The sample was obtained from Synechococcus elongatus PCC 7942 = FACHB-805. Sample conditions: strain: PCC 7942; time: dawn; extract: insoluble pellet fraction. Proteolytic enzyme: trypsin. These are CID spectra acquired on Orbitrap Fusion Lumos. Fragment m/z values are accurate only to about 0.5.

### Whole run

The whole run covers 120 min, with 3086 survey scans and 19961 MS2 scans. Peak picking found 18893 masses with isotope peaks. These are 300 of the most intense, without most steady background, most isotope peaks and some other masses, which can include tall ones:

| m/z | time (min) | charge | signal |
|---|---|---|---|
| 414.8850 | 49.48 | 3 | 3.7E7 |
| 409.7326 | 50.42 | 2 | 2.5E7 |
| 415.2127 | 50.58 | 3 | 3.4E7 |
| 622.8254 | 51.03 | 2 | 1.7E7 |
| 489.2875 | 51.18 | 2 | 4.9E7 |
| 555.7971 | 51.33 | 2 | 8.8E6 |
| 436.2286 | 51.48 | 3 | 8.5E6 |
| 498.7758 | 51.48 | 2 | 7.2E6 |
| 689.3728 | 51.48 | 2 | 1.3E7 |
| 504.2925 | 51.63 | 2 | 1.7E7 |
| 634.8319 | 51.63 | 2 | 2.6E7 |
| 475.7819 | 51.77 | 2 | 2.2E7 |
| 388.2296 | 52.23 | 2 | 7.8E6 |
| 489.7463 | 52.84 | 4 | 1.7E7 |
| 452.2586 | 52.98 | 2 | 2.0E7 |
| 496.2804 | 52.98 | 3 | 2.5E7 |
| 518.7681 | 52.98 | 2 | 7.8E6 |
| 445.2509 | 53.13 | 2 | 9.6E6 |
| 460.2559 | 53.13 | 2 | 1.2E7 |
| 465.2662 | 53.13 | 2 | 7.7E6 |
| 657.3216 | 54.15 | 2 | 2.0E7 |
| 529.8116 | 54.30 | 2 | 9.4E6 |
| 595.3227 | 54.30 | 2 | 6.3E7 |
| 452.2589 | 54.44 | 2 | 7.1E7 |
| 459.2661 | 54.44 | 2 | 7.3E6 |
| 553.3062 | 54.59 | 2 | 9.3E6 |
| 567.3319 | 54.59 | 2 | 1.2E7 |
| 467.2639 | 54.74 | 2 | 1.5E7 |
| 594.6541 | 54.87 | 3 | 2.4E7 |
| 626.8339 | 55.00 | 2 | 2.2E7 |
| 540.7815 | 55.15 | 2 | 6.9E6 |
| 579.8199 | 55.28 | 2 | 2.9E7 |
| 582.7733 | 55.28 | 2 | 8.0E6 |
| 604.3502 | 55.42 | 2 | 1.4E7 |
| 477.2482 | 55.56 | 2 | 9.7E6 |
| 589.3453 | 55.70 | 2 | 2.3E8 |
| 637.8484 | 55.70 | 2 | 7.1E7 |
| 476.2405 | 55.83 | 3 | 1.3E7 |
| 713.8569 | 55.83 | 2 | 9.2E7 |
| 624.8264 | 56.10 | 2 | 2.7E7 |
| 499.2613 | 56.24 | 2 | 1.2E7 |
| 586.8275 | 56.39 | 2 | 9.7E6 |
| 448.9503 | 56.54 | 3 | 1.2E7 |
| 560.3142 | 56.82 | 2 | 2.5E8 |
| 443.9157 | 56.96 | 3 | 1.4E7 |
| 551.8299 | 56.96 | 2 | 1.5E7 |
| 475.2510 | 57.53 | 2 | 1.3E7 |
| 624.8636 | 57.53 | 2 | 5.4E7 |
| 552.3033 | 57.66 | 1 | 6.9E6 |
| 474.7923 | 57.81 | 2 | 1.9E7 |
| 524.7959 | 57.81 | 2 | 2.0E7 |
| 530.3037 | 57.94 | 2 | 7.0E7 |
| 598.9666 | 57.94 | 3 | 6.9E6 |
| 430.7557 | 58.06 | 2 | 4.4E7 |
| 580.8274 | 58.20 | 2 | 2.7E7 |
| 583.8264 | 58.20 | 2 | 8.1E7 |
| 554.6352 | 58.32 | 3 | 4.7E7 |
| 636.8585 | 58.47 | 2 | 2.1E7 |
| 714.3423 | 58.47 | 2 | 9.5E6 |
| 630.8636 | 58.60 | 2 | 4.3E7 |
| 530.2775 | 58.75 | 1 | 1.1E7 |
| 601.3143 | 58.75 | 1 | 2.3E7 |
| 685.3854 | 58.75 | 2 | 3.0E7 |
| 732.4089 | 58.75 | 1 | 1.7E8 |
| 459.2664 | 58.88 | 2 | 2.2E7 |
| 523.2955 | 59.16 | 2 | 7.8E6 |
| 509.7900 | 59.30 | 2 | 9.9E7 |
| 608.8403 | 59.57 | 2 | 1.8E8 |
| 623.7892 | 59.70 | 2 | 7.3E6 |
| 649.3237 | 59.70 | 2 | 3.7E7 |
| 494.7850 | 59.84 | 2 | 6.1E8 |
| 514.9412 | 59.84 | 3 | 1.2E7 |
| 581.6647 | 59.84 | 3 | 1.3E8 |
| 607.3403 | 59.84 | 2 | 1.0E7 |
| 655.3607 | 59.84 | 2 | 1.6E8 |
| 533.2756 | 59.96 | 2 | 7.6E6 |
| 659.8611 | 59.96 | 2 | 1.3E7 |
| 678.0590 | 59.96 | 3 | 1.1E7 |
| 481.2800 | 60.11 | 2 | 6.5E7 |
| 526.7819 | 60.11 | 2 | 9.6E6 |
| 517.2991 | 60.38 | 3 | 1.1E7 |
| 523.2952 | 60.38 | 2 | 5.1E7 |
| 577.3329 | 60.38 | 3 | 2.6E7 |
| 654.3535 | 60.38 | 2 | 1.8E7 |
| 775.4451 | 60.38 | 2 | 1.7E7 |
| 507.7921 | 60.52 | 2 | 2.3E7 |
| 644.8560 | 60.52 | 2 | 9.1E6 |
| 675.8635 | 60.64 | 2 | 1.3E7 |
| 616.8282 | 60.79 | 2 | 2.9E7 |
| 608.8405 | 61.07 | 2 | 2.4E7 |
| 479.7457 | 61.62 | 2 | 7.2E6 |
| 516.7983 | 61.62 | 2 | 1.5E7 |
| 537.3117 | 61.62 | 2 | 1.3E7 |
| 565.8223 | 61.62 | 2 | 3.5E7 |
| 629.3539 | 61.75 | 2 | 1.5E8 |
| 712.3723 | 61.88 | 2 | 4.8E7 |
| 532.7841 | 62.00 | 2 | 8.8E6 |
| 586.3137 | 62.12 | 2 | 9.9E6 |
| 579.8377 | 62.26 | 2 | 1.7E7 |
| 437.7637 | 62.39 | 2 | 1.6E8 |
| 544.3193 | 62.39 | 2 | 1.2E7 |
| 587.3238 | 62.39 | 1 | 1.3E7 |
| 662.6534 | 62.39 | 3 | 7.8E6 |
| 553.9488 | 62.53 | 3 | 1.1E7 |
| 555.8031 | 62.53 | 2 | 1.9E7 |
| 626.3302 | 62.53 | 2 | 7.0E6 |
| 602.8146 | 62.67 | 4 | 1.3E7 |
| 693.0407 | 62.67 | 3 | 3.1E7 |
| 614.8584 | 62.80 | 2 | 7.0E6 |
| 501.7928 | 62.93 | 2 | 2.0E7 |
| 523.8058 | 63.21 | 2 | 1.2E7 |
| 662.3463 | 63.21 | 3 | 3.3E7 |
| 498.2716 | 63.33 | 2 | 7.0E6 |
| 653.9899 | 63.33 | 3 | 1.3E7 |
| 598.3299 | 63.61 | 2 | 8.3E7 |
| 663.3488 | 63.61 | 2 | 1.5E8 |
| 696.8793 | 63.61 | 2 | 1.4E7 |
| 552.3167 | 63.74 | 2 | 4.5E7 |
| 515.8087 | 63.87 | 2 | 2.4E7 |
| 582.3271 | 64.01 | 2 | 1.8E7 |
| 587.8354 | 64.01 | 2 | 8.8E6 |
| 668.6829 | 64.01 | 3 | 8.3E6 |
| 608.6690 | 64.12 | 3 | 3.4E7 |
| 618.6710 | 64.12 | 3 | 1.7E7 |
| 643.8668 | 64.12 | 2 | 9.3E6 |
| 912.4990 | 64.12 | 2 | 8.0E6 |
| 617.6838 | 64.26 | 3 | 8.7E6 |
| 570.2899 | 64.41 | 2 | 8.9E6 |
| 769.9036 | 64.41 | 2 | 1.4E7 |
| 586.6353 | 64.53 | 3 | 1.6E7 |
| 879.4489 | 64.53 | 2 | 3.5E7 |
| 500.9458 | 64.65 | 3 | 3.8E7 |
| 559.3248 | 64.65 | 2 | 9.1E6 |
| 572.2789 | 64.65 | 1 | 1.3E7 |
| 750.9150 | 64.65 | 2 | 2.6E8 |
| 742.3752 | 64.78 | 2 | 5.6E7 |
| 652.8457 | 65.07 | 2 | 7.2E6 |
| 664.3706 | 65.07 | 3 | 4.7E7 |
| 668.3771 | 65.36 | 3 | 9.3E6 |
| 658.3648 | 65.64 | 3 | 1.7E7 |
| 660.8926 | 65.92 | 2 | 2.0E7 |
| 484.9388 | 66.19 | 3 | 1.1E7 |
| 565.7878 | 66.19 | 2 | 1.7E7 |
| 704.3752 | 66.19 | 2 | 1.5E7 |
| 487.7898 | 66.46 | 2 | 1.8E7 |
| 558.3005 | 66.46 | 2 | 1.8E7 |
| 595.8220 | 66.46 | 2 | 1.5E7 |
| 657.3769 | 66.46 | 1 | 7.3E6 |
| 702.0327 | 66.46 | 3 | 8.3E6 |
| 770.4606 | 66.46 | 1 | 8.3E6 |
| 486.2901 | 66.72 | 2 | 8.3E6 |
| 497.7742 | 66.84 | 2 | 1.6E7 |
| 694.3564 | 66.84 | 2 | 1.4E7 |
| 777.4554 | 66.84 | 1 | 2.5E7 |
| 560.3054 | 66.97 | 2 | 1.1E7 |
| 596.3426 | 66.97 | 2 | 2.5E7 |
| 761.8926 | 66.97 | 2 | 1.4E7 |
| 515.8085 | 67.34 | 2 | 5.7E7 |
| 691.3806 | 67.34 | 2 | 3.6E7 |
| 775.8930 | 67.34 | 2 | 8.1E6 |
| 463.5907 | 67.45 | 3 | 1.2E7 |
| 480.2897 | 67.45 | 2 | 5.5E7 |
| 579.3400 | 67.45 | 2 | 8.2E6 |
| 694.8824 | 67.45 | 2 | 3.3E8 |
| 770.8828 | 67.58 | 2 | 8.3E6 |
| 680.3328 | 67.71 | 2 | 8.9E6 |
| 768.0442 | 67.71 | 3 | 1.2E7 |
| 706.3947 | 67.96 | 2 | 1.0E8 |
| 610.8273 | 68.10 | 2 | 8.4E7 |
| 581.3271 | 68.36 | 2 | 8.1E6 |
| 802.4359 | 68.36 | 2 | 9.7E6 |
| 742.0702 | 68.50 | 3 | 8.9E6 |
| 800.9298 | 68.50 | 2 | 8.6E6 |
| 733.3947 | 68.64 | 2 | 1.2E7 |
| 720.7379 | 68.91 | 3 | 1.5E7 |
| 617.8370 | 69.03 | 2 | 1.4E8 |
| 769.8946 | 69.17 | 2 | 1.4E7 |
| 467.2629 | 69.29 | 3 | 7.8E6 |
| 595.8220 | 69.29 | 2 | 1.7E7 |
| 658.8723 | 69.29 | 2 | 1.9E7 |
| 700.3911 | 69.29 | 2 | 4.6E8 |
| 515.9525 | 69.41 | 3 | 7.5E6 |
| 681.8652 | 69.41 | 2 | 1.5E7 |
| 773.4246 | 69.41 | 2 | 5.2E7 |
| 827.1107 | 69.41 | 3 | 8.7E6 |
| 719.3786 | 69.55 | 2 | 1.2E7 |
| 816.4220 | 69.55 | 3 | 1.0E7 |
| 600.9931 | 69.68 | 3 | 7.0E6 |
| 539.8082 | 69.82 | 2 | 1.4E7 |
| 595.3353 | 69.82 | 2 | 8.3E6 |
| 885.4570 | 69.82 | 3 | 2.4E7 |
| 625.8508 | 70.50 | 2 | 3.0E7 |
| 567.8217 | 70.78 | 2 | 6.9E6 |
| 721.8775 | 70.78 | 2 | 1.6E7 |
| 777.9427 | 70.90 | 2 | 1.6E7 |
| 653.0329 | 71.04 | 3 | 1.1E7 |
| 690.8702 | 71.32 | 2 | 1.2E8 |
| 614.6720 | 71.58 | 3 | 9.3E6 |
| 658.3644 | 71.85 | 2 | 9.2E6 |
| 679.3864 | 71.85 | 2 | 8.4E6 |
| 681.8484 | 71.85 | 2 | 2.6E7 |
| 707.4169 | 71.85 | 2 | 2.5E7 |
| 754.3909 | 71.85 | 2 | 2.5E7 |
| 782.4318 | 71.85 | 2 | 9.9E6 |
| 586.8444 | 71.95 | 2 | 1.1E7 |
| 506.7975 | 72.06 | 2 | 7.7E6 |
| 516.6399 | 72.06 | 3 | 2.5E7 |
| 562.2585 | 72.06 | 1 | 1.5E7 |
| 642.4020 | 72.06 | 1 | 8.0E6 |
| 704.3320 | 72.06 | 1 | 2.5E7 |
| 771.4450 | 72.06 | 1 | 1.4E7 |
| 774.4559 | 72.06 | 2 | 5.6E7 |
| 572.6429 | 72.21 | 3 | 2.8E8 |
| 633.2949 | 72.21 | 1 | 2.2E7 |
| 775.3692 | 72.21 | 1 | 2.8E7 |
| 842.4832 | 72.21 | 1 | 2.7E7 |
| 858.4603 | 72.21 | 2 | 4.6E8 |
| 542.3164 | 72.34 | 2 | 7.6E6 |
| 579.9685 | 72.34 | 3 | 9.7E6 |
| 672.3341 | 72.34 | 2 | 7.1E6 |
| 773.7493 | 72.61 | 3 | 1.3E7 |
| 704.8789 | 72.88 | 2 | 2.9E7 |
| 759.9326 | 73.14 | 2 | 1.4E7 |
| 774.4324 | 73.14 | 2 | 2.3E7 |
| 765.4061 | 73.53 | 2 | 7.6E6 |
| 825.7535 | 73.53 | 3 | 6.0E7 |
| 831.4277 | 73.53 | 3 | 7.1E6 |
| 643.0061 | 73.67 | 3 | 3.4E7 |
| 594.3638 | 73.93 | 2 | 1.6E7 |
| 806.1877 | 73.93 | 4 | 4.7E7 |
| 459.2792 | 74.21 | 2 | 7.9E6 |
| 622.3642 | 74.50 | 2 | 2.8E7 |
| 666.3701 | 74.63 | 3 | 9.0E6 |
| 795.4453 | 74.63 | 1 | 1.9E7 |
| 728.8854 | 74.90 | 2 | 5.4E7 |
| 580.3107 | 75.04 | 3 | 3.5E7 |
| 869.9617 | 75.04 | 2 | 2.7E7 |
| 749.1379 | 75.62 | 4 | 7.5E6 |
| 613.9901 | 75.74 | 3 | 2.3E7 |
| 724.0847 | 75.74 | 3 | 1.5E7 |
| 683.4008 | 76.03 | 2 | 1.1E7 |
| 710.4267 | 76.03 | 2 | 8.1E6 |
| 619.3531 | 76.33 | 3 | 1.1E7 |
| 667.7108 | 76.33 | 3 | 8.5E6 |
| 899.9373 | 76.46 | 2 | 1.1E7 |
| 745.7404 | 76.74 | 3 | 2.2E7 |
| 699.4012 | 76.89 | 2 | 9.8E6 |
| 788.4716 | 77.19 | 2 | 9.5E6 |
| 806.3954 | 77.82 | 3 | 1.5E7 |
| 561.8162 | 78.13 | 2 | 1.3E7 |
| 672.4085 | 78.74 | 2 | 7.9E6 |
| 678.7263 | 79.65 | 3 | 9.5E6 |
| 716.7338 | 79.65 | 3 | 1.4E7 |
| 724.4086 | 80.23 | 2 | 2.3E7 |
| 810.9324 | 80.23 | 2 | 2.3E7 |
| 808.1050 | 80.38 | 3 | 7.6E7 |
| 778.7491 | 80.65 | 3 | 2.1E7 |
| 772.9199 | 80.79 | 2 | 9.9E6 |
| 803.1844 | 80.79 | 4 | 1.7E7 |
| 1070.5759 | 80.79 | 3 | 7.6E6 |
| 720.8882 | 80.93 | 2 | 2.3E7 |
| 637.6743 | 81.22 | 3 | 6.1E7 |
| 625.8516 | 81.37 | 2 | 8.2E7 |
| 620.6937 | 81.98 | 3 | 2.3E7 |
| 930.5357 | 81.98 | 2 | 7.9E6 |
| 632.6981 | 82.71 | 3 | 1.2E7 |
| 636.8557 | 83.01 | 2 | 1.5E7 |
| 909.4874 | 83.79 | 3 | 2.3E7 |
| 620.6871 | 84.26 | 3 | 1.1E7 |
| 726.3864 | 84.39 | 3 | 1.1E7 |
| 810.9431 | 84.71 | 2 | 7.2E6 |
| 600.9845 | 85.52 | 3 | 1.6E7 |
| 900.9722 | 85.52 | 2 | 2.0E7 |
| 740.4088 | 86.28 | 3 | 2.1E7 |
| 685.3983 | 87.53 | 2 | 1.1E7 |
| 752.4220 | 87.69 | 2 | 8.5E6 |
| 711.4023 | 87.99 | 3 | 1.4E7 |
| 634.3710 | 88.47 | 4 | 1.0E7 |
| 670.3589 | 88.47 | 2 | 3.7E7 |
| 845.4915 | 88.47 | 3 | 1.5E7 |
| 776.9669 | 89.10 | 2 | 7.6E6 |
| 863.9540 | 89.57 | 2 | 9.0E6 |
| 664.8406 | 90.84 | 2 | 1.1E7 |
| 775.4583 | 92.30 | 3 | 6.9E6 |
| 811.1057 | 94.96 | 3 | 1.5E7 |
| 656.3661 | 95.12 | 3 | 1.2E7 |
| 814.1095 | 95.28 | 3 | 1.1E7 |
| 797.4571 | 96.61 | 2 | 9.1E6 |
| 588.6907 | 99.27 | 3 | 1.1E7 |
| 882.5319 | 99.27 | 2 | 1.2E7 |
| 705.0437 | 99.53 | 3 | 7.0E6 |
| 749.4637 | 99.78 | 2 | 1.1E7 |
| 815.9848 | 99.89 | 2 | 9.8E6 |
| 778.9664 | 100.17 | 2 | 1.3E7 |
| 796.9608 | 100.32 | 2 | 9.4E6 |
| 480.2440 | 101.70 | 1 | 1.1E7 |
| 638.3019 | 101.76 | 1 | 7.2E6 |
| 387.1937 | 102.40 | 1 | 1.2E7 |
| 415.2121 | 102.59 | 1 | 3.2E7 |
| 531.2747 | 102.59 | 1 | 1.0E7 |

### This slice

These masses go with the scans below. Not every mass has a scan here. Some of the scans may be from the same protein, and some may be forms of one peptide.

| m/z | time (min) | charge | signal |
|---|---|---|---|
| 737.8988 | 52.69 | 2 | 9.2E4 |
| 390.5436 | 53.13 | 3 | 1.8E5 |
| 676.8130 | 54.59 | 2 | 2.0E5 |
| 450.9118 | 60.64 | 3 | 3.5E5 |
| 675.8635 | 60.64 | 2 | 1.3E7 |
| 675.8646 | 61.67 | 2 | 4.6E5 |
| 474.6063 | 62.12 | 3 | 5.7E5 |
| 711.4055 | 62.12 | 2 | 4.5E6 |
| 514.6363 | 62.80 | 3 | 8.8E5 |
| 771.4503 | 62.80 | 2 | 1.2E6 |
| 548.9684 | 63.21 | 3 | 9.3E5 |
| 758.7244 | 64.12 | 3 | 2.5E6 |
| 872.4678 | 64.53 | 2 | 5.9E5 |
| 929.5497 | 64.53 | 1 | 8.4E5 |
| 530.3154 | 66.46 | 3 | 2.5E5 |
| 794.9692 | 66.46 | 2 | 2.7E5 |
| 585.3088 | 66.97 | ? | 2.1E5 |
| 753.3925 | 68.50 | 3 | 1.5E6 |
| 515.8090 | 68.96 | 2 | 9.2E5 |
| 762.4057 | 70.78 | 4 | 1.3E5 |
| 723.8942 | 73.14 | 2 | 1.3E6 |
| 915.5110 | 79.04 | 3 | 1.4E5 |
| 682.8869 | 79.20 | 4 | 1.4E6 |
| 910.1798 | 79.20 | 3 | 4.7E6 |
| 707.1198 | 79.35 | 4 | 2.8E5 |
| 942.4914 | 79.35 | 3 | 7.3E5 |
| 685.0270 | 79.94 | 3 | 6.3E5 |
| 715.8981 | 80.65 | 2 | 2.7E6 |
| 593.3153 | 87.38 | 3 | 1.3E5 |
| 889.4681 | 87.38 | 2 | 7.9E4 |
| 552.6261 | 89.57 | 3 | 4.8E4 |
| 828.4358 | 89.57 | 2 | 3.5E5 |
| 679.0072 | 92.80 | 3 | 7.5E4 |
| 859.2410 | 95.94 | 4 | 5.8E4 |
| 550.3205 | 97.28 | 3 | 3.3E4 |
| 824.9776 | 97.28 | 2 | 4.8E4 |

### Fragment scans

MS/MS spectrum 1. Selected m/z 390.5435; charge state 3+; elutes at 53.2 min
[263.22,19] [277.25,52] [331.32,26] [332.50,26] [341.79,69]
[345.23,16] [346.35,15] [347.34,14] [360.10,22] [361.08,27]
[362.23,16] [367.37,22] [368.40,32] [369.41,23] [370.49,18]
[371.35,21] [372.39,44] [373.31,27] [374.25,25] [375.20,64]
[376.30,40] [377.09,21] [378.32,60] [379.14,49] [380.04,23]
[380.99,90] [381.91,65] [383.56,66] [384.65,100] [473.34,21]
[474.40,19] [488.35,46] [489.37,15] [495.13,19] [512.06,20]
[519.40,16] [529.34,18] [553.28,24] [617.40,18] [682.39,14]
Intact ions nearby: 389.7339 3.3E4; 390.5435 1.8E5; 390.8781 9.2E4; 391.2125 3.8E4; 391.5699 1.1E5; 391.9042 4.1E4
Fragment annotation: -
Interpretation: unidentified

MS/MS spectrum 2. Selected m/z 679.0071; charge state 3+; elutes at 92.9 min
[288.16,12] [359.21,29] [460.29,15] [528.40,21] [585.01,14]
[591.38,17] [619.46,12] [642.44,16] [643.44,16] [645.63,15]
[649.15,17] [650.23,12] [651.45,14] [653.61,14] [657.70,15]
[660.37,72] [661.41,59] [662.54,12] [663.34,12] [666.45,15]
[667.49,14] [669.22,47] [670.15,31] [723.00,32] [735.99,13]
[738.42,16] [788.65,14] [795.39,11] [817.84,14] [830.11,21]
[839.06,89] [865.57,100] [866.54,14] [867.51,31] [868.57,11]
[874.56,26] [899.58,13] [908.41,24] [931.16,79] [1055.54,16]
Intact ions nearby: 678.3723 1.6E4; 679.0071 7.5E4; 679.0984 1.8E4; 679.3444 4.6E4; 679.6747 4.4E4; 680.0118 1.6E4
Fragment annotation:
  288.16 y2
  359.21 y3
  460.29 y4
  528.40 b7++
  585.01 b8++
  591.38 y5
  666.45 b4
  723.00 b10++
  738.42 y6
  788.65 b11++
  795.39 b5 or y13++
  830.11 b12-H2O++
  839.06 b12++
  865.57 b13-H2O++
  867.51 y7
  868.57 y7 M+1
  874.56 b13++
  908.41 b6
  931.16 b14++
  1055.54 b7
Interpretation: [TMT6plex]-SEGYELFLEM[Oxidation]MTAIR - probable
Protein: Protein translocase subunit SecA (secA, Q55357)

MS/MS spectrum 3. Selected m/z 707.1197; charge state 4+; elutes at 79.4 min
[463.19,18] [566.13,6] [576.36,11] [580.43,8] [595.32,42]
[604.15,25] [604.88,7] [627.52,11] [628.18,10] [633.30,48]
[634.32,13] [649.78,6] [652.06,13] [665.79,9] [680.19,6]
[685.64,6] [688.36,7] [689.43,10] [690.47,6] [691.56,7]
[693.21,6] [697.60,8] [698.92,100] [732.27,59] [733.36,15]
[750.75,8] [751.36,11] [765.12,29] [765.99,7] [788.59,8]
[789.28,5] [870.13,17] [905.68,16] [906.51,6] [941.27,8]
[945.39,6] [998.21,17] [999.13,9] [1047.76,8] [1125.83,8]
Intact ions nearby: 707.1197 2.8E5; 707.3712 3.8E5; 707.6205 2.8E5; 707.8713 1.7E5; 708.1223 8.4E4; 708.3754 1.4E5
Fragment annotation:
  463.19 y3
  576.36 y4
  633.30 y5
  634.32 y5 M+1
  652.06 b11++
  691.56 b12-H2O++
  732.27 y6
  733.36 y6 M+1
  765.12 b13++
  870.13 b15++
  905.68 b16++
  941.27 b17++
  945.39 y8
  998.21 b18++
  1047.76 b19++
  1125.83 b21++
Interpretation: [TMT6plex]-SDRDPLFGGGAPEPLAANVVGLC[Carbamidomethyl]QR - probable
Protein: Phosphoglucomutase (Synpcc7942_1268, Q31NS1)

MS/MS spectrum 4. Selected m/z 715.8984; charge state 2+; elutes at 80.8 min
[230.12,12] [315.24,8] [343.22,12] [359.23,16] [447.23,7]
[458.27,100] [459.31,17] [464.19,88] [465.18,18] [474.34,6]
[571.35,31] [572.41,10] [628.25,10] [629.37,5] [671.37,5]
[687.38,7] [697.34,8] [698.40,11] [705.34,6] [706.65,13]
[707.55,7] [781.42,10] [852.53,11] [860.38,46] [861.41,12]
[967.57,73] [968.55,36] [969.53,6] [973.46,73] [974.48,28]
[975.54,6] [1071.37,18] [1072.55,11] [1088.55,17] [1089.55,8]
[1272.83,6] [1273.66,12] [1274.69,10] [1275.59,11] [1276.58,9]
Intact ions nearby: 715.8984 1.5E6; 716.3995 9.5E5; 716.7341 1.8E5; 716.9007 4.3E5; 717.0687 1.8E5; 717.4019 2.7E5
Fragment annotation:
  343.22 b1
  447.23 y4-NH3
  458.27 b2
  459.31 b2 M+1
  464.19 y4
  465.18 y4 M+1
  571.35 b3
  572.41 b3 M+1
  706.65 parent-H2O++
  781.42 b5
  852.53 b6
  860.38 y8
  861.41 y8 M+1
  967.57 b7
  968.55 b7 M+1
  973.46 y9
  974.48 y9 M+1
  1088.55 y10
  1089.55 y10 M+1
Interpretation: [TMT6plex]-IDLPLADMSAR - confident
Protein: Phosphoglucomutase (Synpcc7942_1268, Q31NS1)

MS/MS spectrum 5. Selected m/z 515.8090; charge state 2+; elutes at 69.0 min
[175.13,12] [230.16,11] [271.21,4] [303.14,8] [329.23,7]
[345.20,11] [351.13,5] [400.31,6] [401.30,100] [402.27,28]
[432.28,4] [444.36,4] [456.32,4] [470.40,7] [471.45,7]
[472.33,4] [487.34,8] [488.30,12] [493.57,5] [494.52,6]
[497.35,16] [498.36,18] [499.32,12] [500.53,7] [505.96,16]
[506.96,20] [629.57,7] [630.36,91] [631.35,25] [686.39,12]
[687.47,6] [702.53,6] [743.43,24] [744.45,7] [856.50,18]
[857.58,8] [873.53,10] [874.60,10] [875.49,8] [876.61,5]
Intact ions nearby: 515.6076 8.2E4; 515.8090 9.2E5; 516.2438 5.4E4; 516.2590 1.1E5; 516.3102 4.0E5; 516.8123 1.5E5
Fragment annotation:
  175.13 y1
  271.21 y2-NH3
  329.23 b1
  400.31 b2
  401.30 y3
  402.27 y3 M+1
  487.34 a3
  497.35 b3-H2O
  498.36 y4-H2O
  506.96 parent-H2O++
  630.36 b4
  631.35 y5
  702.53 y6
  743.43 b5
  744.45 b5 M+1
  856.50 b6
  857.58 b6 M+1
Interpretation: [TMT6plex]-VADDILR - confident
Protein: Cell division protein FtsZ (ftsZ, O85785)

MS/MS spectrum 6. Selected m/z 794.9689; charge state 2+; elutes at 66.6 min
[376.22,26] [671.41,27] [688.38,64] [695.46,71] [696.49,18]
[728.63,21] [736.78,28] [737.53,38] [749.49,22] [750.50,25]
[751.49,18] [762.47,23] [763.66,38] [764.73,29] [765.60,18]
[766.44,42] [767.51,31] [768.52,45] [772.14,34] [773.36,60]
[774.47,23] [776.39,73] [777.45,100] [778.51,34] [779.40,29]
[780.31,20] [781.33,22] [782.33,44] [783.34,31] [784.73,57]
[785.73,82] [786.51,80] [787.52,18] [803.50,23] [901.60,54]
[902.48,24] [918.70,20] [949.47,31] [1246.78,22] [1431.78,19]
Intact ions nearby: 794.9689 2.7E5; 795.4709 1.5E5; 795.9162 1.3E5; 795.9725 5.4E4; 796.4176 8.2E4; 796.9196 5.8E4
Fragment annotation:
  376.22 y1
  671.41 b4
  688.38 y4
  768.52 b5-H2O
  785.73 parent-H2O++
  803.50 y5
  901.60 b6
  902.48 b6 M+1
  918.70 y6
  1246.78 y9
Interpretation: [TMT6plex]-LTQVDDQAIK[TMT6plex] - confident
Protein: Uncharacterized protein SEC0006 (SEC0006, Q8KPV2)

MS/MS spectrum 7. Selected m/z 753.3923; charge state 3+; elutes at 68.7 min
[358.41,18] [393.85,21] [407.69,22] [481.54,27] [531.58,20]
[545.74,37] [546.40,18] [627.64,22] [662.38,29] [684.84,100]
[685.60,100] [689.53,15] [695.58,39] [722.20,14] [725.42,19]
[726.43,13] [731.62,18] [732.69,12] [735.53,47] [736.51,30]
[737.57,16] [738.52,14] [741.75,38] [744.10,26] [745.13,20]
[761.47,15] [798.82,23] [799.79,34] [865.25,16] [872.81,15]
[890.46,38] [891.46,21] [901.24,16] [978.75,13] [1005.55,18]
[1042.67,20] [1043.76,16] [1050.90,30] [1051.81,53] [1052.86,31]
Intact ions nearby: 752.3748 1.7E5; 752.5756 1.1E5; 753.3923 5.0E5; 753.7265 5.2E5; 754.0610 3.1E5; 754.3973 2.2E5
Fragment annotation:
  358.41 b2++
  481.54 b4++
  545.74 b5++
  627.64 b6++
  662.38 y5
  684.84 b7++
  761.47 y6
  890.46 y7
  891.46 y7 M+1
  978.75 b12++
  1005.55 y8
  1042.67 b13++
Interpretation: [TMT6plex]-K[TMT6plex]QVFEYDEVMNNQR - confident
Protein: Protein translocase subunit SecA (secA, Q55357)

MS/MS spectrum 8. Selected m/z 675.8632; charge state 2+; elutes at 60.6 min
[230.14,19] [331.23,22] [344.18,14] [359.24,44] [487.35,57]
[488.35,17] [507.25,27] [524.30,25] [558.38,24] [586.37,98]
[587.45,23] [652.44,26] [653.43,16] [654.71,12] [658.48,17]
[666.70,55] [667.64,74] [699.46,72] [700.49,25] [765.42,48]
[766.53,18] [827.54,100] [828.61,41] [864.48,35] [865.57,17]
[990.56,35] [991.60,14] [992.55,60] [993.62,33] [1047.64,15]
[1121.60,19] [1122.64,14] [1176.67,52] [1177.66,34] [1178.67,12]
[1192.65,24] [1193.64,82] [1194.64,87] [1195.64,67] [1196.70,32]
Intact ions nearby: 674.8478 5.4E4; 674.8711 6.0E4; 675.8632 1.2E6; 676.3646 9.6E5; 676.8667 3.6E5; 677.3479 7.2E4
Fragment annotation:
  331.23 a1
  344.18 y3-NH3
  359.24 b1
  487.35 b2
  488.35 b2 M+1
  507.25 y4-NH3
  524.30 y4
  558.38 a3
  586.37 b3
  587.45 b3 M+1
  652.44 y5
  666.70 parent-H2O++
  699.46 b4
  700.49 b4 M+1
  765.42 y6
  766.53 y6 M+1
  827.54 b5
  828.61 b5 M+1
  864.48 y7
  865.57 y7 M+1
  990.56 b6
  991.60 b6 M+1
  992.55 y8
  993.62 y8 M+1
  1047.64 b7
  1176.67 b8
  1177.66 b8 M+1
Interpretation: [TMT6plex]-EQVIQYGER - confident
Protein: Protein translocase subunit SecA (secA, Q55357)

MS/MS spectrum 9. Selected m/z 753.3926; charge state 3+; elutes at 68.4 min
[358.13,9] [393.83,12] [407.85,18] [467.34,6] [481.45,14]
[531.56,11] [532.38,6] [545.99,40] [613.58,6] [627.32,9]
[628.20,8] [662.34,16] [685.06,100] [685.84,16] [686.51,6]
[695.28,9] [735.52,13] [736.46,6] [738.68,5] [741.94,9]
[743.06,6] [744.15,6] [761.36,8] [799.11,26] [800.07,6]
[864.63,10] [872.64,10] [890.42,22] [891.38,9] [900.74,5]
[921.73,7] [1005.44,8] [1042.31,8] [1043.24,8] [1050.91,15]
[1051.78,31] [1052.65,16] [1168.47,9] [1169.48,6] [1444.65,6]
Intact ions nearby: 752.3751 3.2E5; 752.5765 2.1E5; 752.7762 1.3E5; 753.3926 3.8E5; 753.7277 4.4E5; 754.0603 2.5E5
Same precursor as scan 7 and at about the same time. Recurring here: that scan's b4++, b5++, b6++, b7++, y5, y6, y7 and y8.
Fragment annotation:
  358.13 b2++
  407.85 b3++
  481.45 b4++
  545.99 b5++
  627.32 b6++
  662.34 y5
  685.06 b7++
  761.36 y6
  799.11 b9++
  864.63 b10++
  890.42 y7
  891.38 y7 M+1
  921.73 b11++
  1005.44 y8
  1168.47 y9
  1169.48 y9 M+1
  1444.65 y11
Interpretation: [TMT6plex]-K[TMT6plex]QVFEYDEVMNNQR - confident
Protein: Protein translocase subunit SecA (secA, Q55357)

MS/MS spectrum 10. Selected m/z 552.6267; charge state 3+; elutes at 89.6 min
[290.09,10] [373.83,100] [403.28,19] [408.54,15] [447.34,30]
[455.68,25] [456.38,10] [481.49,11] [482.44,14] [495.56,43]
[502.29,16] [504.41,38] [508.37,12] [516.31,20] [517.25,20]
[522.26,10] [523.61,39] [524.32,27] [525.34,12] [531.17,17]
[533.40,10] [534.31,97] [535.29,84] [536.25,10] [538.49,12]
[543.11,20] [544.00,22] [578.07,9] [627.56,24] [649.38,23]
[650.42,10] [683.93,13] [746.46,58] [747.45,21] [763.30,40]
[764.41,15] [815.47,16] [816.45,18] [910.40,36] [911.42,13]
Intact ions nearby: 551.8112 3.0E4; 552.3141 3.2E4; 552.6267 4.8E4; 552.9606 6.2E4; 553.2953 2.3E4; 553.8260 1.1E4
Fragment annotation:
  290.09 y2
  373.83 y6++
  403.28 y3
  447.34 y7++
  455.68 b6++
  502.29 y4
  504.41 b7++
  578.07 b8++
  627.56 b9++
  649.38 y5
  650.42 y5 M+1
  683.93 b10++
  746.46 y6
  747.45 y6 M+1
  763.30 b5
  764.41 b5 M+1
  910.40 b6
  911.42 b6 M+1
Interpretation: [TMT6plex]-SFSPDFPFVLDR - confident
Protein: Processing protease (Synpcc7942_0375, Q31RB2)

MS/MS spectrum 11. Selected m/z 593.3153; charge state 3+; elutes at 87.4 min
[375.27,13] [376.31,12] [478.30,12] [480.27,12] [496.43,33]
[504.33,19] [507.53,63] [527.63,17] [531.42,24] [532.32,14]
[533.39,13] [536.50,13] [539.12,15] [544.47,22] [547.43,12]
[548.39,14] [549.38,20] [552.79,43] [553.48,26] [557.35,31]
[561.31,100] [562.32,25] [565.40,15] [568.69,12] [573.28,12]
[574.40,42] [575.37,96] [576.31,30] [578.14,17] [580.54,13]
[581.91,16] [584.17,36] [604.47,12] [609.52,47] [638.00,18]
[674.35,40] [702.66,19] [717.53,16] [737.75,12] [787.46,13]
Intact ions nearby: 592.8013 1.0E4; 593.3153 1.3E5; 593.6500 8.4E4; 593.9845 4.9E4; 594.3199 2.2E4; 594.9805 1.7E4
Fragment annotation:
  375.27 y3
  496.43 b7++
  504.33 y4
  531.42 y9++
  552.79 b8++
  561.31 y5
  562.32 y5 M+1
  604.47 b4
  609.52 b9++
  638.00 b10++
  674.35 y6
  702.66 b11++
  717.53 b5
  787.46 y7
Interpretation: [TMT6plex]-SSSIINC[Carbamidomethyl]LLGEAER - confident
Protein: HI0933-like protein (Synpcc7942_2067, Q31LH2)

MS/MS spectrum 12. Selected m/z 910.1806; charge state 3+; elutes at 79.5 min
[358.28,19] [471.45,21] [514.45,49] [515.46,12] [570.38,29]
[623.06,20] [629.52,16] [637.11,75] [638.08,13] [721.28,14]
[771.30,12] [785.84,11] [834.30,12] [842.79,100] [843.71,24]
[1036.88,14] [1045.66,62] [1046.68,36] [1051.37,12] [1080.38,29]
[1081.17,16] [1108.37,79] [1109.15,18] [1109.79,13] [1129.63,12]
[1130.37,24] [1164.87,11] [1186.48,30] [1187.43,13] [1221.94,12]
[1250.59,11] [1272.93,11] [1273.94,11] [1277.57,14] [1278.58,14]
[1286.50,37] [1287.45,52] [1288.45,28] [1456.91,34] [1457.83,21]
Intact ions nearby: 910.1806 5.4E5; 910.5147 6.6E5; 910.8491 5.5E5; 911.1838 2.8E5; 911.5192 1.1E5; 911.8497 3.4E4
Fragment annotation:
  358.28 b1
  471.45 b2
  514.45 y4
  515.46 y4 M+1
  570.38 b3
  629.52 y5
  637.11 b8++
  721.28 b10++
  842.79 b12++
  1036.88 y17++
  1045.66 y9
  1046.68 y9 M+1
  1080.38 y18++
  1108.37 b17++
  1129.63 y19++
  1164.87 b18++
  1186.48 y20++
  1272.93 b8
  1273.94 b8 M+1
  1456.91 y13
  1457.83 y13 M+1
Interpretation: [TMT6plex]-QLVSNSGK[TMT6plex]PAQDSSIEDLILR - confident
Protein: NADPH-dependent FMN reductase-like domain-containing protein (Synpcc7942_1375, Q31NG4)

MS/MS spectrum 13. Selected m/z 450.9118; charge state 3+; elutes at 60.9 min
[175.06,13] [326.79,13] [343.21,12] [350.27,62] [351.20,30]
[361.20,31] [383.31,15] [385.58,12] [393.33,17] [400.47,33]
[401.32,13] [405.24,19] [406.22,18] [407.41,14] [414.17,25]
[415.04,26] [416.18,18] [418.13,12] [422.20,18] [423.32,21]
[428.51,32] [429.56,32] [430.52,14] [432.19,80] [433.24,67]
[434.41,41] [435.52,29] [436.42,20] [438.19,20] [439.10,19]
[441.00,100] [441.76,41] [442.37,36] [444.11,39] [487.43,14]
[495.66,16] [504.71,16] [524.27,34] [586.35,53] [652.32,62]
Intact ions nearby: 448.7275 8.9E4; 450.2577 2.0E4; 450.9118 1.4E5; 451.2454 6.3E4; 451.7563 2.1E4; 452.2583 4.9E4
Fragment annotation:
  175.06 y1
  326.79 y5++
  343.21 y3-H2O
  350.27 b4++
  361.20 y3
  383.31 y6++
  414.17 b5++
  495.66 b6++
  524.27 y4 or b7++
  586.35 b3
  652.32 y5
Interpretation: [TMT6plex]-EQVIQYGER - confident
Protein: Protein translocase subunit SecA (secA, Q55357)

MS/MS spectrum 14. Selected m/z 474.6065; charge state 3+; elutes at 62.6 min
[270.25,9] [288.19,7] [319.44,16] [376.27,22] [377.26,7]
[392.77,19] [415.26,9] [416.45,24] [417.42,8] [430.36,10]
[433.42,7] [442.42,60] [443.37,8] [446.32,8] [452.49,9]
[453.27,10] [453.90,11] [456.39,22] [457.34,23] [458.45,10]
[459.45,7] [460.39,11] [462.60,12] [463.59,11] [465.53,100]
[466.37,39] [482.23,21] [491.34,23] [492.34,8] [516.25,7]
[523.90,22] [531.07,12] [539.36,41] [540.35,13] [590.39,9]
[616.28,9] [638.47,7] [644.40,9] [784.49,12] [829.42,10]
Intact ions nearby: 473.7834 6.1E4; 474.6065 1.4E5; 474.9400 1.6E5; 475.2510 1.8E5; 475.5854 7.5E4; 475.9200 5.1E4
Fragment annotation:
  270.25 y2++
  376.27 y1
  377.26 y1 M+1
  392.77 b5++
  433.42 b6-H2O++
  442.42 b6++
  523.90 b7++
  539.36 y2
  540.35 y2 M+1
  638.47 y3
  784.49 b5
Interpretation: [TMT6plex]-DQPDVVYK[TMT6plex] - probable
Protein: Protein translocase subunit SecA (secA, Q55357)

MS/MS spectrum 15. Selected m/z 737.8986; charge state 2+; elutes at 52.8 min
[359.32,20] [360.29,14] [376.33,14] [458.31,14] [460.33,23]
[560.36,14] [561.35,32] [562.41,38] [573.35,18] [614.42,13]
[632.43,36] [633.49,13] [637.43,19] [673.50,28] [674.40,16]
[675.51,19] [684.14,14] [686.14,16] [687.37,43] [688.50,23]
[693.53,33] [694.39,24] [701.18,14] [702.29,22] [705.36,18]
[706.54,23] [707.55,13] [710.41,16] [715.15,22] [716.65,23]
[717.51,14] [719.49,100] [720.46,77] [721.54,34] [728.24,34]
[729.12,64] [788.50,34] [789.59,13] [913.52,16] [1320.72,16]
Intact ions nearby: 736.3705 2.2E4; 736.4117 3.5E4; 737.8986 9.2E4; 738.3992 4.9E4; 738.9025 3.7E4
Fragment annotation:
  359.32 y1-NH3
  376.33 y1
  562.41 y3
  573.35 b3
  673.50 y4-H2O
  674.40 y4-H2O M+1
  687.37 b4
  688.50 b4 M+1
  729.12 parent-H2O++
  788.50 y5
  789.59 y5 M+1
  913.52 b6
Interpretation: [TMT6plex]-SQQNPEGEK[TMT6plex] - confident
Protein: TPR repeat (Synpcc7942_1107, Q31P82)

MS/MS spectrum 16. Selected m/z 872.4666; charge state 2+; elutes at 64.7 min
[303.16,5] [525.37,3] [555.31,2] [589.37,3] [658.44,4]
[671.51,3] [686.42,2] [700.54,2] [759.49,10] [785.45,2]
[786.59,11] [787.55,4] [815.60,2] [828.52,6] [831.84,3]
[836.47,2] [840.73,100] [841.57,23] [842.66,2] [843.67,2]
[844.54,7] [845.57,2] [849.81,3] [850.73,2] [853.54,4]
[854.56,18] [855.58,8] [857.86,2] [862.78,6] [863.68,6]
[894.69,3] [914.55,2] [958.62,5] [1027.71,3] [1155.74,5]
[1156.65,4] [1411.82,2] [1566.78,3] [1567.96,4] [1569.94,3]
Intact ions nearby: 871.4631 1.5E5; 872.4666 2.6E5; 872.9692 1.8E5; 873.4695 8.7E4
Fragment annotation:
  589.37 y5
  671.51 b4
  700.54 y6-NH3
  786.59 b5
  787.55 b5 M+1
  914.55 b6
  958.62 y8
  1027.71 b7
  1155.74 b8
  1156.65 b8 M+1
  1569.94 b12
Interpretation: [TMT6plex]-EAQIDQIQPGLM[Oxidation]R - probable
Protein: Protein translocase subunit SecA (secA, Q55357)

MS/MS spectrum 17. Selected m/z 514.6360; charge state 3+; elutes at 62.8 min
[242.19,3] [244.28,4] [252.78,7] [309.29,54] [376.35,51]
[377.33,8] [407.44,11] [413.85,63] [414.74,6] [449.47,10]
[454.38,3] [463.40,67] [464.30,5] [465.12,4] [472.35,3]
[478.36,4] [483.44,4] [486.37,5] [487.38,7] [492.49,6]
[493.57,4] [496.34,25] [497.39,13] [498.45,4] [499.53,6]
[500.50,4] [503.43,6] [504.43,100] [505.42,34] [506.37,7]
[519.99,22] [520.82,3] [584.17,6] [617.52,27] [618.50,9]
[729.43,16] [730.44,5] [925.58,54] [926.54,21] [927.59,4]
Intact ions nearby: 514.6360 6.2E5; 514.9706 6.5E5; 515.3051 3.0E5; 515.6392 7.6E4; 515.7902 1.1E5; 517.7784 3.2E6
Fragment annotation:
  252.78 y2++
  309.29 y3++
  376.35 y1
  377.33 y1 M+1
  407.44 y5++
  413.85 b6++
  454.38 b7-H2O++
  463.40 b7++
  486.37 y2-H2O
  487.38 y2-NH3
  499.53 b3
  504.43 y2
  505.42 y2 M+1
  519.99 b8++
  617.52 y3
  618.50 y3 M+1
  729.43 b5
  730.44 b5 M+1
  925.58 b7
  926.54 b7 M+1
Interpretation: [TMT6plex]-APTDDPVIQK[TMT6plex] - confident
Protein: Protein translocase subunit SecA (secA, Q55357)

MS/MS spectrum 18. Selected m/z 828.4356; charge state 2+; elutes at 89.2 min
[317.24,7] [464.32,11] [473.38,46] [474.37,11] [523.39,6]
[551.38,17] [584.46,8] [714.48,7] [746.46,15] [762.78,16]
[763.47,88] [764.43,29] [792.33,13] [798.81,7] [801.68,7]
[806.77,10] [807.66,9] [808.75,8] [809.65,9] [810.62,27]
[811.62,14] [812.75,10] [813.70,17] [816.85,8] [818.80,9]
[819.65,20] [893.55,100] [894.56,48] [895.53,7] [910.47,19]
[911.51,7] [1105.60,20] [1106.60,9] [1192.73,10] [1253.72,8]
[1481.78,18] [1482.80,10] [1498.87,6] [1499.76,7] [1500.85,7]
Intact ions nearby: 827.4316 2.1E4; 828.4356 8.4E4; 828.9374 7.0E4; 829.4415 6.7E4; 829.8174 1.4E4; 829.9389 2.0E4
Same neutral mass as scan 10, in a different charge state and at about the same time. The peaks in common include scan 10's b5, b6 and y6.
Fragment annotation:
  317.24 b1
  464.32 b2
  523.39 a3
  551.38 b3
  746.46 y6
  763.47 b5
  764.43 b5 M+1
  819.65 parent-H2O++
  893.55 y7
  894.56 y7 M+1
  910.47 b6
  911.51 b6 M+1
  1105.60 y9
  1106.60 y9 M+1
  1192.73 y10
  1253.72 b9
  1481.78 b11
  1482.80 b11 M+1
Interpretation: [TMT6plex]-SFSPDFPFVLDR - confident
Protein: Processing protease (Synpcc7942_0375, Q31RB2)

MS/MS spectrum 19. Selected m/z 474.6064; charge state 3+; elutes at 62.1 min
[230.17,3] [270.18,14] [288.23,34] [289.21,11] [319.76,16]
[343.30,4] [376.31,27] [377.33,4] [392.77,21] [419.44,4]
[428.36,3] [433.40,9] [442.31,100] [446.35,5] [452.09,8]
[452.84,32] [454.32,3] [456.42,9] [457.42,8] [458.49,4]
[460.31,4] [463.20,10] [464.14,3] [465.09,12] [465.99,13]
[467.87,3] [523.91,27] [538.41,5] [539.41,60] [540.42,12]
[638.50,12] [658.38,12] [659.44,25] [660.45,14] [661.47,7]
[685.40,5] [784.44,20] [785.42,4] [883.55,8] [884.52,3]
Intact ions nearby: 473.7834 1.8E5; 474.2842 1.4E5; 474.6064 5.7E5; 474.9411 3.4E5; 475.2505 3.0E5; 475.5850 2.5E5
Same precursor as scan 14 and at about the same time. The peaks in common include that scan's b5, b5++, b6++, b7++, y1, y2, y2++ and y3.
Fragment annotation:
  270.18 y2++
  319.76 y3++
  343.30 b4++
  376.31 y1
  377.33 y1 M+1
  392.77 b5++
  433.40 b6-H2O++
  442.31 b6++
  523.91 b7++
  539.41 y2
  540.42 y2 M+1
  638.50 y3
  685.40 b4
  784.44 b5
  785.42 b5 M+1
  883.55 b6
  884.52 b6 M+1
Interpretation: [TMT6plex]-DQPDVVYK[TMT6plex] - confident
Protein: Protein translocase subunit SecA (secA, Q55357)

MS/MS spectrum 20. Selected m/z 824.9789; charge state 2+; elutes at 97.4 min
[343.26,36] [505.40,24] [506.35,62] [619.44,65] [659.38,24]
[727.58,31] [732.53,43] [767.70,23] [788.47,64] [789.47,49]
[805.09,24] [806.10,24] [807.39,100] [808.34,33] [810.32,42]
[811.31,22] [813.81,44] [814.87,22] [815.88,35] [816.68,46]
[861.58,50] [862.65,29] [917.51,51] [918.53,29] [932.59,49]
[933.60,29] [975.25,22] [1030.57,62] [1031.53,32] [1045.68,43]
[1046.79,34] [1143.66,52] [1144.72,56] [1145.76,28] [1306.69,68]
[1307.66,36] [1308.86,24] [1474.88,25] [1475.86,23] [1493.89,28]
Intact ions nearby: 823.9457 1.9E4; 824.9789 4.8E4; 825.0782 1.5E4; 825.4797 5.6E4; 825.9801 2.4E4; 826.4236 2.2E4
Fragment annotation:
  343.26 b1
  505.40 y4
  506.35 b2
  619.44 b3
  732.53 b4
  788.47 y7
  815.88 parent-H2O++
  861.58 b5
  862.65 b5 M+1
  917.51 y8
  918.53 y8 M+1
  932.59 b6
  933.60 b6 M+1
  1030.57 y9
  1031.53 y9 M+1
  1045.68 b7
  1046.79 b7 M+1
  1143.66 y10
  1144.72 b8
  1145.76 b8 M+1
  1306.69 y11
  1307.66 y11 M+1
  1474.88 b11
  1475.86 b11 M+1
Interpretation: [TMT6plex]-LYLLEAIVQSDR - confident
Protein: Phosphoglucomutase (Synpcc7942_1268, Q31NS1)

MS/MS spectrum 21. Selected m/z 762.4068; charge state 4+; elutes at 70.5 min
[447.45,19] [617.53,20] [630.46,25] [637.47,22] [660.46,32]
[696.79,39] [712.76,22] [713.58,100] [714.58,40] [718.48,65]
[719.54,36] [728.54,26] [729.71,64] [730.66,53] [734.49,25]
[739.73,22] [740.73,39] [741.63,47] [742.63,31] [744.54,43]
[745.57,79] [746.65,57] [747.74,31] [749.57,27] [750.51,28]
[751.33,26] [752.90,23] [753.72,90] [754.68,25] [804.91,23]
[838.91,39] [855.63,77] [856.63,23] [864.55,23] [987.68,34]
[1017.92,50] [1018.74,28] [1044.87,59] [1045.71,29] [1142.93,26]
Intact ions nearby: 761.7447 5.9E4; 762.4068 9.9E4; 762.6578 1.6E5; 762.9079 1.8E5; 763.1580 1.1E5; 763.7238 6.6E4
Fragment annotation: -
Interpretation: not identified

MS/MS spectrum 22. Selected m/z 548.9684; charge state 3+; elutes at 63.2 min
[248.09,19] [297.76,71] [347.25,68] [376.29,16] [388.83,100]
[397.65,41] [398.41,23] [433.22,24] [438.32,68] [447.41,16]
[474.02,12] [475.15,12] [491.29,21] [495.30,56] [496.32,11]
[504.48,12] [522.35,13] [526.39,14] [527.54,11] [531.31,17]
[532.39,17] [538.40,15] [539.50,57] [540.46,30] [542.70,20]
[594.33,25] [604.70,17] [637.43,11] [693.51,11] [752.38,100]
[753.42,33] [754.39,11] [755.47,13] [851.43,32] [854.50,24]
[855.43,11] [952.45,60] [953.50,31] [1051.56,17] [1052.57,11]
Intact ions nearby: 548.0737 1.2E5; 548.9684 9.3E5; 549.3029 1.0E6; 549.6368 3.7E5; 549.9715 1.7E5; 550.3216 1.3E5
Fragment annotation:
  248.09 b3++
  297.76 b4++
  347.25 b5++
  388.83 b6-H2O++
  397.65 b6++
  438.32 b7-H2O++
  447.41 b7++
  495.30 b3
  496.32 b3 M+1
  522.35 y4
  526.39 y9++
  594.33 b4
  637.43 y5
  693.51 b5
  752.38 y6
  753.42 y6 M+1
  851.43 y7
  952.45 y8
  953.50 y8 M+1
  1051.56 y9
  1052.57 y9 M+1
Interpretation: [TMT6plex]-GAHVVTVN[Deamidated]DYLAR - confident
Protein: Protein translocase subunit SecA (secA, Q55357)

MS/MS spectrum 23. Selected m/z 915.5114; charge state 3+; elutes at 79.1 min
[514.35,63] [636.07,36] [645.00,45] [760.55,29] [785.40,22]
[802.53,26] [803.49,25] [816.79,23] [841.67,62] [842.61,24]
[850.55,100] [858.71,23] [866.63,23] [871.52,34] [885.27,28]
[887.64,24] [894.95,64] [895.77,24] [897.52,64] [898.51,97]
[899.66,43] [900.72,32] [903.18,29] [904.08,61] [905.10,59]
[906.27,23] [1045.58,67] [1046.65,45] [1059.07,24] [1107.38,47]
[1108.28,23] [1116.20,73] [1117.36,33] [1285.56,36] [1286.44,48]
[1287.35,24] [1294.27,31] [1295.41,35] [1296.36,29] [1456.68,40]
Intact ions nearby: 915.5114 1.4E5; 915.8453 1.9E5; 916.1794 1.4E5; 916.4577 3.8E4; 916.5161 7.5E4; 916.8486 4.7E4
Fragment annotation:
  514.35 y4
  645.00 y11++
  850.55 b12++
  858.71 b6
  871.52 y7
  885.27 b13-H2O++
  887.64 a7
  897.52 b7-H2O
  1045.58 y9
  1046.65 y9 M+1
  1116.20 b17++
  1285.56 b20++
  1456.68 b10
Interpretation: [TMT6plex]-QLVSNSGK[TMT6plex]P[Oxidation]AQDSSIEDLILR - unlikely
Protein: NADPH-dependent FMN reductase-like domain-containing protein (Synpcc7942_1375, Q31NG4), if the peptide is right

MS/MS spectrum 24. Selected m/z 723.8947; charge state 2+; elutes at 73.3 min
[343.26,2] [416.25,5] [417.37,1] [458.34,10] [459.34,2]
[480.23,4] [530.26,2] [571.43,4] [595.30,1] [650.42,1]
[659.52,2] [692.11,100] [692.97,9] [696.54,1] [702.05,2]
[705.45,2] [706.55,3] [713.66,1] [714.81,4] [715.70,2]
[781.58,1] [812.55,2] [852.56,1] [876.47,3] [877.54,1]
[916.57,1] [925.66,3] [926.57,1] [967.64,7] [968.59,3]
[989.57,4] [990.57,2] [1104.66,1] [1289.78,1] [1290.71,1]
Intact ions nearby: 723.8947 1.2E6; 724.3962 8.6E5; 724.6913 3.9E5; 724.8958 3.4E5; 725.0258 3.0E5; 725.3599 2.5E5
Against scan 4, the neutral mass is about 15.99 Da heavier. Recurring here: that scan's b2, b3, b5, b6 and b7. Shifted by that mass: that scan's y4 to 480.23, y8 to 876.47, y9 to 989.57.
Fragment annotation:
  458.34 b2
  459.34 b2 M+1
  480.23 y4
  571.43 b3
  650.42 b4-H2O
  714.81 parent-H2O++
  781.58 b5
  852.56 b6
  876.47 y8
  877.54 y8 M+1
  967.64 b7
  968.59 b7 M+1
  989.57 y9
  990.57 y9 M+1
Interpretation: [TMT6plex]-IDLPLADM[Oxidation]SAR - confident
Protein: Phosphoglucomutase (Synpcc7942_1268, Q31NS1)

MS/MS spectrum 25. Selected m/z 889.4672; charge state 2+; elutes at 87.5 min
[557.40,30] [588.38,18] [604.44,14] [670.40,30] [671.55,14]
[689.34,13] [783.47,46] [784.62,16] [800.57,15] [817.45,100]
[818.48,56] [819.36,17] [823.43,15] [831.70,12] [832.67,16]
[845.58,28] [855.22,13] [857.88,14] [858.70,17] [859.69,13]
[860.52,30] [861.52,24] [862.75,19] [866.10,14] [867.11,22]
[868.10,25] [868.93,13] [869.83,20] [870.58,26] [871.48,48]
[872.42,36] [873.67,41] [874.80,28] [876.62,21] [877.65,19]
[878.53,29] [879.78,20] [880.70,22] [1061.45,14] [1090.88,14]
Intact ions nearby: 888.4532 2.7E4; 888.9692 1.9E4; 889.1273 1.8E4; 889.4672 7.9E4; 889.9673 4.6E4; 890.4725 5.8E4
Fragment annotation:
  604.44 b4
  880.70 parent-H2O++
  1061.45 y9
Interpretation: [TMT6plex]-SSSIINC[Carbamidomethyl]LLGEAER - possible
Protein: HI0933-like protein (Synpcc7942_2067, Q31LH2), if the peptide is right

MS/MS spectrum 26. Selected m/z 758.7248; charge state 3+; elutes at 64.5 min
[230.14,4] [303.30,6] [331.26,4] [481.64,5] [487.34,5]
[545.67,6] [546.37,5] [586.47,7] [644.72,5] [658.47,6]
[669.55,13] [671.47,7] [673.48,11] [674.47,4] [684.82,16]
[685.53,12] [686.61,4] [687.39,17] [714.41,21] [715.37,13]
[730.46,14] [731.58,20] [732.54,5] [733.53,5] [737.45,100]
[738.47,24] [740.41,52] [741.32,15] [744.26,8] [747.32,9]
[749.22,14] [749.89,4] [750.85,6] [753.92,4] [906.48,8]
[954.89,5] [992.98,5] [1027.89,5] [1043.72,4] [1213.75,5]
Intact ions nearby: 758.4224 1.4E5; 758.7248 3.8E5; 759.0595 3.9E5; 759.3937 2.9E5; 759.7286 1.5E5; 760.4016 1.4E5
Against scan 9, this peptide measures about 16.00 Da heavier. Recurring here: that scan's b4++ and b7++. Moved by the same mass: that scan's y7 to 906.48.
Fragment annotation:
  303.30 y2
  481.64 b4++
  684.82 b7++
  687.39 a2
  740.41 b8-H2O++
  749.22 b8++
  906.48 y7
Interpretation: [TMT6plex]-K[TMT6plex]QVFEYDEVM[Oxidation]NNQR - confident
Protein: Protein translocase subunit SecA (secA, Q55357)

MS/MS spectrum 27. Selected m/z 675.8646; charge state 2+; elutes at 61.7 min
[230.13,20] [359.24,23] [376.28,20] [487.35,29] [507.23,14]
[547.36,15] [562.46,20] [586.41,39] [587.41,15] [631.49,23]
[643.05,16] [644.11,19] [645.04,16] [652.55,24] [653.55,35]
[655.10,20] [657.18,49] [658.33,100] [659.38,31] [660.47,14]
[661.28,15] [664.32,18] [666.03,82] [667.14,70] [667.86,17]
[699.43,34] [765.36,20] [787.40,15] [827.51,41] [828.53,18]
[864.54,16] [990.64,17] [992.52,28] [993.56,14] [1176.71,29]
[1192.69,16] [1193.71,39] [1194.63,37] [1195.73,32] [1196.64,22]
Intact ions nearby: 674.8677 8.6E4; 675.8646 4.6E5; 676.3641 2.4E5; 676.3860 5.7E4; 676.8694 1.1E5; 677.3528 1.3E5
Same precursor as scan 8. The peaks in common include that scan's b3, b4, b5, b6, b8, y6, y7 and y8.
Fragment annotation:
  359.24 b1
  487.35 b2
  507.23 y4-NH3
  586.41 b3
  587.41 b3 M+1
  699.43 b4
  765.36 y6
  827.51 b5
  828.53 b5 M+1
  864.54 y7
  990.64 b6
  992.52 y8
  993.56 y8 M+1
  1176.71 b8
Interpretation: [TMT6plex]-EQVIQYGER - confident
Protein: Protein translocase subunit SecA (secA, Q55357)

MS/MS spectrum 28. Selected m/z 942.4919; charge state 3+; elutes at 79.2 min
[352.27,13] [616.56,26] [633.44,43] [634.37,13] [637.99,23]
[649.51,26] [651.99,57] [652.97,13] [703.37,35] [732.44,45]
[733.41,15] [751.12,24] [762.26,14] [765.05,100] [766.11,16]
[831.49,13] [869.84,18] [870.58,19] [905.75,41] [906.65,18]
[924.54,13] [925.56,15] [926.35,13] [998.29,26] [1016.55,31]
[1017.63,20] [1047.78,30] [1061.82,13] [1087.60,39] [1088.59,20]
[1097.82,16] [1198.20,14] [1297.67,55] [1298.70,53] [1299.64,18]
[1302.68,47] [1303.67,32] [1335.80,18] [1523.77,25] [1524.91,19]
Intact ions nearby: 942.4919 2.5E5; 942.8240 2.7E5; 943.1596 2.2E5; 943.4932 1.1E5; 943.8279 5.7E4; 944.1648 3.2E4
Same neutral mass as scan 3, in a different charge state and at about the same time. Shared peaks include that scan's b11++, b13++, b15++, b16++, b18++, b19++, y5 and y6.
Fragment annotation:
  352.27 b4++
  616.56 b10++
  633.44 y5
  634.37 y5 M+1
  649.51 y12++
  651.99 b11++
  703.37 b4
  732.44 y6
  733.41 y6 M+1
  762.26 y14++
  765.05 b13++
  831.49 y7
  869.84 b15++
  905.75 b16++
  998.29 b18++
  1016.55 y9
  1017.63 y9 M+1
  1047.78 b19++
  1087.60 y10
  1088.59 y10 M+1
  1297.67 y12
  1298.70 y12 M+1
  1302.68 b11
  1303.67 b11 M+1
  1523.77 y14
  1524.91 y14 M+1
Interpretation: [TMT6plex]-SDRDPLFGGGAPEPLAANVVGLC[Carbamidomethyl]QR - probable
Protein: Phosphoglucomutase (Synpcc7942_1268, Q31NS1)

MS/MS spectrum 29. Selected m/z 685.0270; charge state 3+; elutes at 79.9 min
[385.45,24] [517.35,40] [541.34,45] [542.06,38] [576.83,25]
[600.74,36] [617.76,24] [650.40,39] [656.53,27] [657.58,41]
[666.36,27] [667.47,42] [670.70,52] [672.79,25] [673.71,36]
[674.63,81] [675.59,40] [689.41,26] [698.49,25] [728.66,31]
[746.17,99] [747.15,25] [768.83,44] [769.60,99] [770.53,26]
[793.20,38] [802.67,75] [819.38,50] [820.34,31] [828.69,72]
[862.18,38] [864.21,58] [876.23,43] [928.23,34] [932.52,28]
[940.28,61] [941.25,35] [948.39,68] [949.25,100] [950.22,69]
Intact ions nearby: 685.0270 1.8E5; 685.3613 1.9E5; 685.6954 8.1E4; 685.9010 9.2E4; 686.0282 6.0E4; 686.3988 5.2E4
Fragment annotation:
  517.35 b3
  617.76 b9++
  672.79 b10-H2O++
  689.41 b5
  746.17 b11++
  768.83 y12++
  802.67 b12++
  819.38 y6
  820.34 y6 M+1
  862.18 y14++
  876.23 b13++
  932.52 y7
  940.28 b14++
Interpretation: [TMT6plex]-TGEGDREFLQQIFQR - confident
Protein: Uncharacterized protein SEC0006 (SEC0006, Q8KPV2)

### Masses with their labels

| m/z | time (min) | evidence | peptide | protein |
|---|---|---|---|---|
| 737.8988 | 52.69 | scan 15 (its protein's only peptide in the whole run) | [TMT6plex]-SQQNPEGEK[TMT6plex] | TPR repeat (Q31P82) (rests on one peptide) |
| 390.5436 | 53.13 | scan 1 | not assigned | - |
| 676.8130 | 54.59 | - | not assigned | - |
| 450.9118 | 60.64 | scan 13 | [TMT6plex]-EQVIQYGER | secA |
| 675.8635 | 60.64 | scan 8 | [TMT6plex]-EQVIQYGER | secA |
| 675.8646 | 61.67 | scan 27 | [TMT6plex]-EQVIQYGER | secA |
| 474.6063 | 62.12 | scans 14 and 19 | [TMT6plex]-DQPDVVYK[TMT6plex] | secA |
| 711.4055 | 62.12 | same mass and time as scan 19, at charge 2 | [TMT6plex]-DQPDVVYK[TMT6plex] | secA |
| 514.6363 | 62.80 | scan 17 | [TMT6plex]-APTDDPVIQK[TMT6plex] | secA |
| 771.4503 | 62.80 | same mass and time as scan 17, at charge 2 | [TMT6plex]-APTDDPVIQK[TMT6plex] | secA |
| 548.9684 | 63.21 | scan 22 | [TMT6plex]-GAHVVTVN[Deamidated]DYLAR | secA |
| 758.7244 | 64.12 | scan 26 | [TMT6plex]-K[TMT6plex]QVFEYDEVM[Oxidation]NNQR | secA |
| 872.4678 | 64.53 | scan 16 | [TMT6plex]-EAQIDQIQPGLM[Oxidation]R | secA |
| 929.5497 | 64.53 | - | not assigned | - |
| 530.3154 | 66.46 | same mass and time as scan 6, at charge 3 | [TMT6plex]-LTQVDDQAIK[TMT6plex] | Uncharacterized protein SEC0006 (Q8KPV2) |
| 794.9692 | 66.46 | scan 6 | [TMT6plex]-LTQVDDQAIK[TMT6plex] | Uncharacterized protein SEC0006 (Q8KPV2) |
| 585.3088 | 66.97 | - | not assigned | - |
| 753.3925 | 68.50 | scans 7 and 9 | [TMT6plex]-K[TMT6plex]QVFEYDEVMNNQR | secA |
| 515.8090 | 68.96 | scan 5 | [TMT6plex]-VADDILR | ftsZ |
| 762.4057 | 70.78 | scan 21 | not assigned | - |
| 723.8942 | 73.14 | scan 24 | [TMT6plex]-IDLPLADM[Oxidation]SAR | Phosphoglucomutase (Q31NS1) |
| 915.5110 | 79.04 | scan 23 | [TMT6plex]-QLVSNSGK[TMT6plex]P[Oxidation]AQDSSIEDLILR (only a guess) | NADPH-dependent FMN reductase-like domain-containing protein (Q31NG4), if the peptide is right |
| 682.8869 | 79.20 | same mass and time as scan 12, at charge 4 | [TMT6plex]-QLVSNSGK[TMT6plex]PAQDSSIEDLILR | NADPH-dependent FMN reductase-like domain-containing protein (Q31NG4) |
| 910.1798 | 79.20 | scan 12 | [TMT6plex]-QLVSNSGK[TMT6plex]PAQDSSIEDLILR | NADPH-dependent FMN reductase-like domain-containing protein (Q31NG4) |
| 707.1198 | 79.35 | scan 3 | [TMT6plex]-SDRDPLFGGGAPEPLAANVVGLC[Carbamidomethyl]QR | Phosphoglucomutase (Q31NS1) |
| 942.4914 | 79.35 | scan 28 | [TMT6plex]-SDRDPLFGGGAPEPLAANVVGLC[Carbamidomethyl]QR | Phosphoglucomutase (Q31NS1) |
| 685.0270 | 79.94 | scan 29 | [TMT6plex]-TGEGDREFLQQIFQR | Uncharacterized protein SEC0006 (Q8KPV2) |
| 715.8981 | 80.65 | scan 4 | [TMT6plex]-IDLPLADMSAR | Phosphoglucomutase (Q31NS1) |
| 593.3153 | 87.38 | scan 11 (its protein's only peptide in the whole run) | [TMT6plex]-SSSIINC[Carbamidomethyl]LLGEAER | HI0933-like protein (Q31LH2) (rests on one peptide) |
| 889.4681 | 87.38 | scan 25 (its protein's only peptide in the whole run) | [TMT6plex]-SSSIINC[Carbamidomethyl]LLGEAER (uncertain) | HI0933-like protein (Q31LH2), if the peptide is right (rests on one peptide) |
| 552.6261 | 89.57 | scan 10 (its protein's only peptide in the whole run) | [TMT6plex]-SFSPDFPFVLDR | Processing protease (Q31RB2) (rests on one peptide) |
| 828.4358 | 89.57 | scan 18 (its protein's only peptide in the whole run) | [TMT6plex]-SFSPDFPFVLDR | Processing protease (Q31RB2) (rests on one peptide) |
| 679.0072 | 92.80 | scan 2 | [TMT6plex]-SEGYELFLEM[Oxidation]MTAIR | secA |
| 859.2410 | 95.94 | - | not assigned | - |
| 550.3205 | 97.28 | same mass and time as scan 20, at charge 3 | [TMT6plex]-LYLLEAIVQSDR | Phosphoglucomutase (Q31NS1) |
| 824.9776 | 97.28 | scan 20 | [TMT6plex]-LYLLEAIVQSDR | Phosphoglucomutase (Q31NS1) |

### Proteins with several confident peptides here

- Scans 2, 7, 8, 9, 13, 14, 16, 17, 19, 22, 26 and 27: 7 peptides of Protein translocase subunit SecA (secA, Q55357). These scans cover residues 129-141, 417-424, 621-630, 748-761, 779-787, 854-866 and 911-925 of its 948 residues.
- Scans 3, 4, 20, 24 and 28: 3 peptides of Phosphoglucomutase (Synpcc7942_1268, Q31NS1). These scans cover residues 220-244, 365-376 and 398-408 of its 484 residues.
- Scans 6 and 29: 2 peptides of Uncharacterized protein SEC0006 (SEC0006, Q8KPV2). These scans cover residues 238-247 and 511-525 of its 893 residues.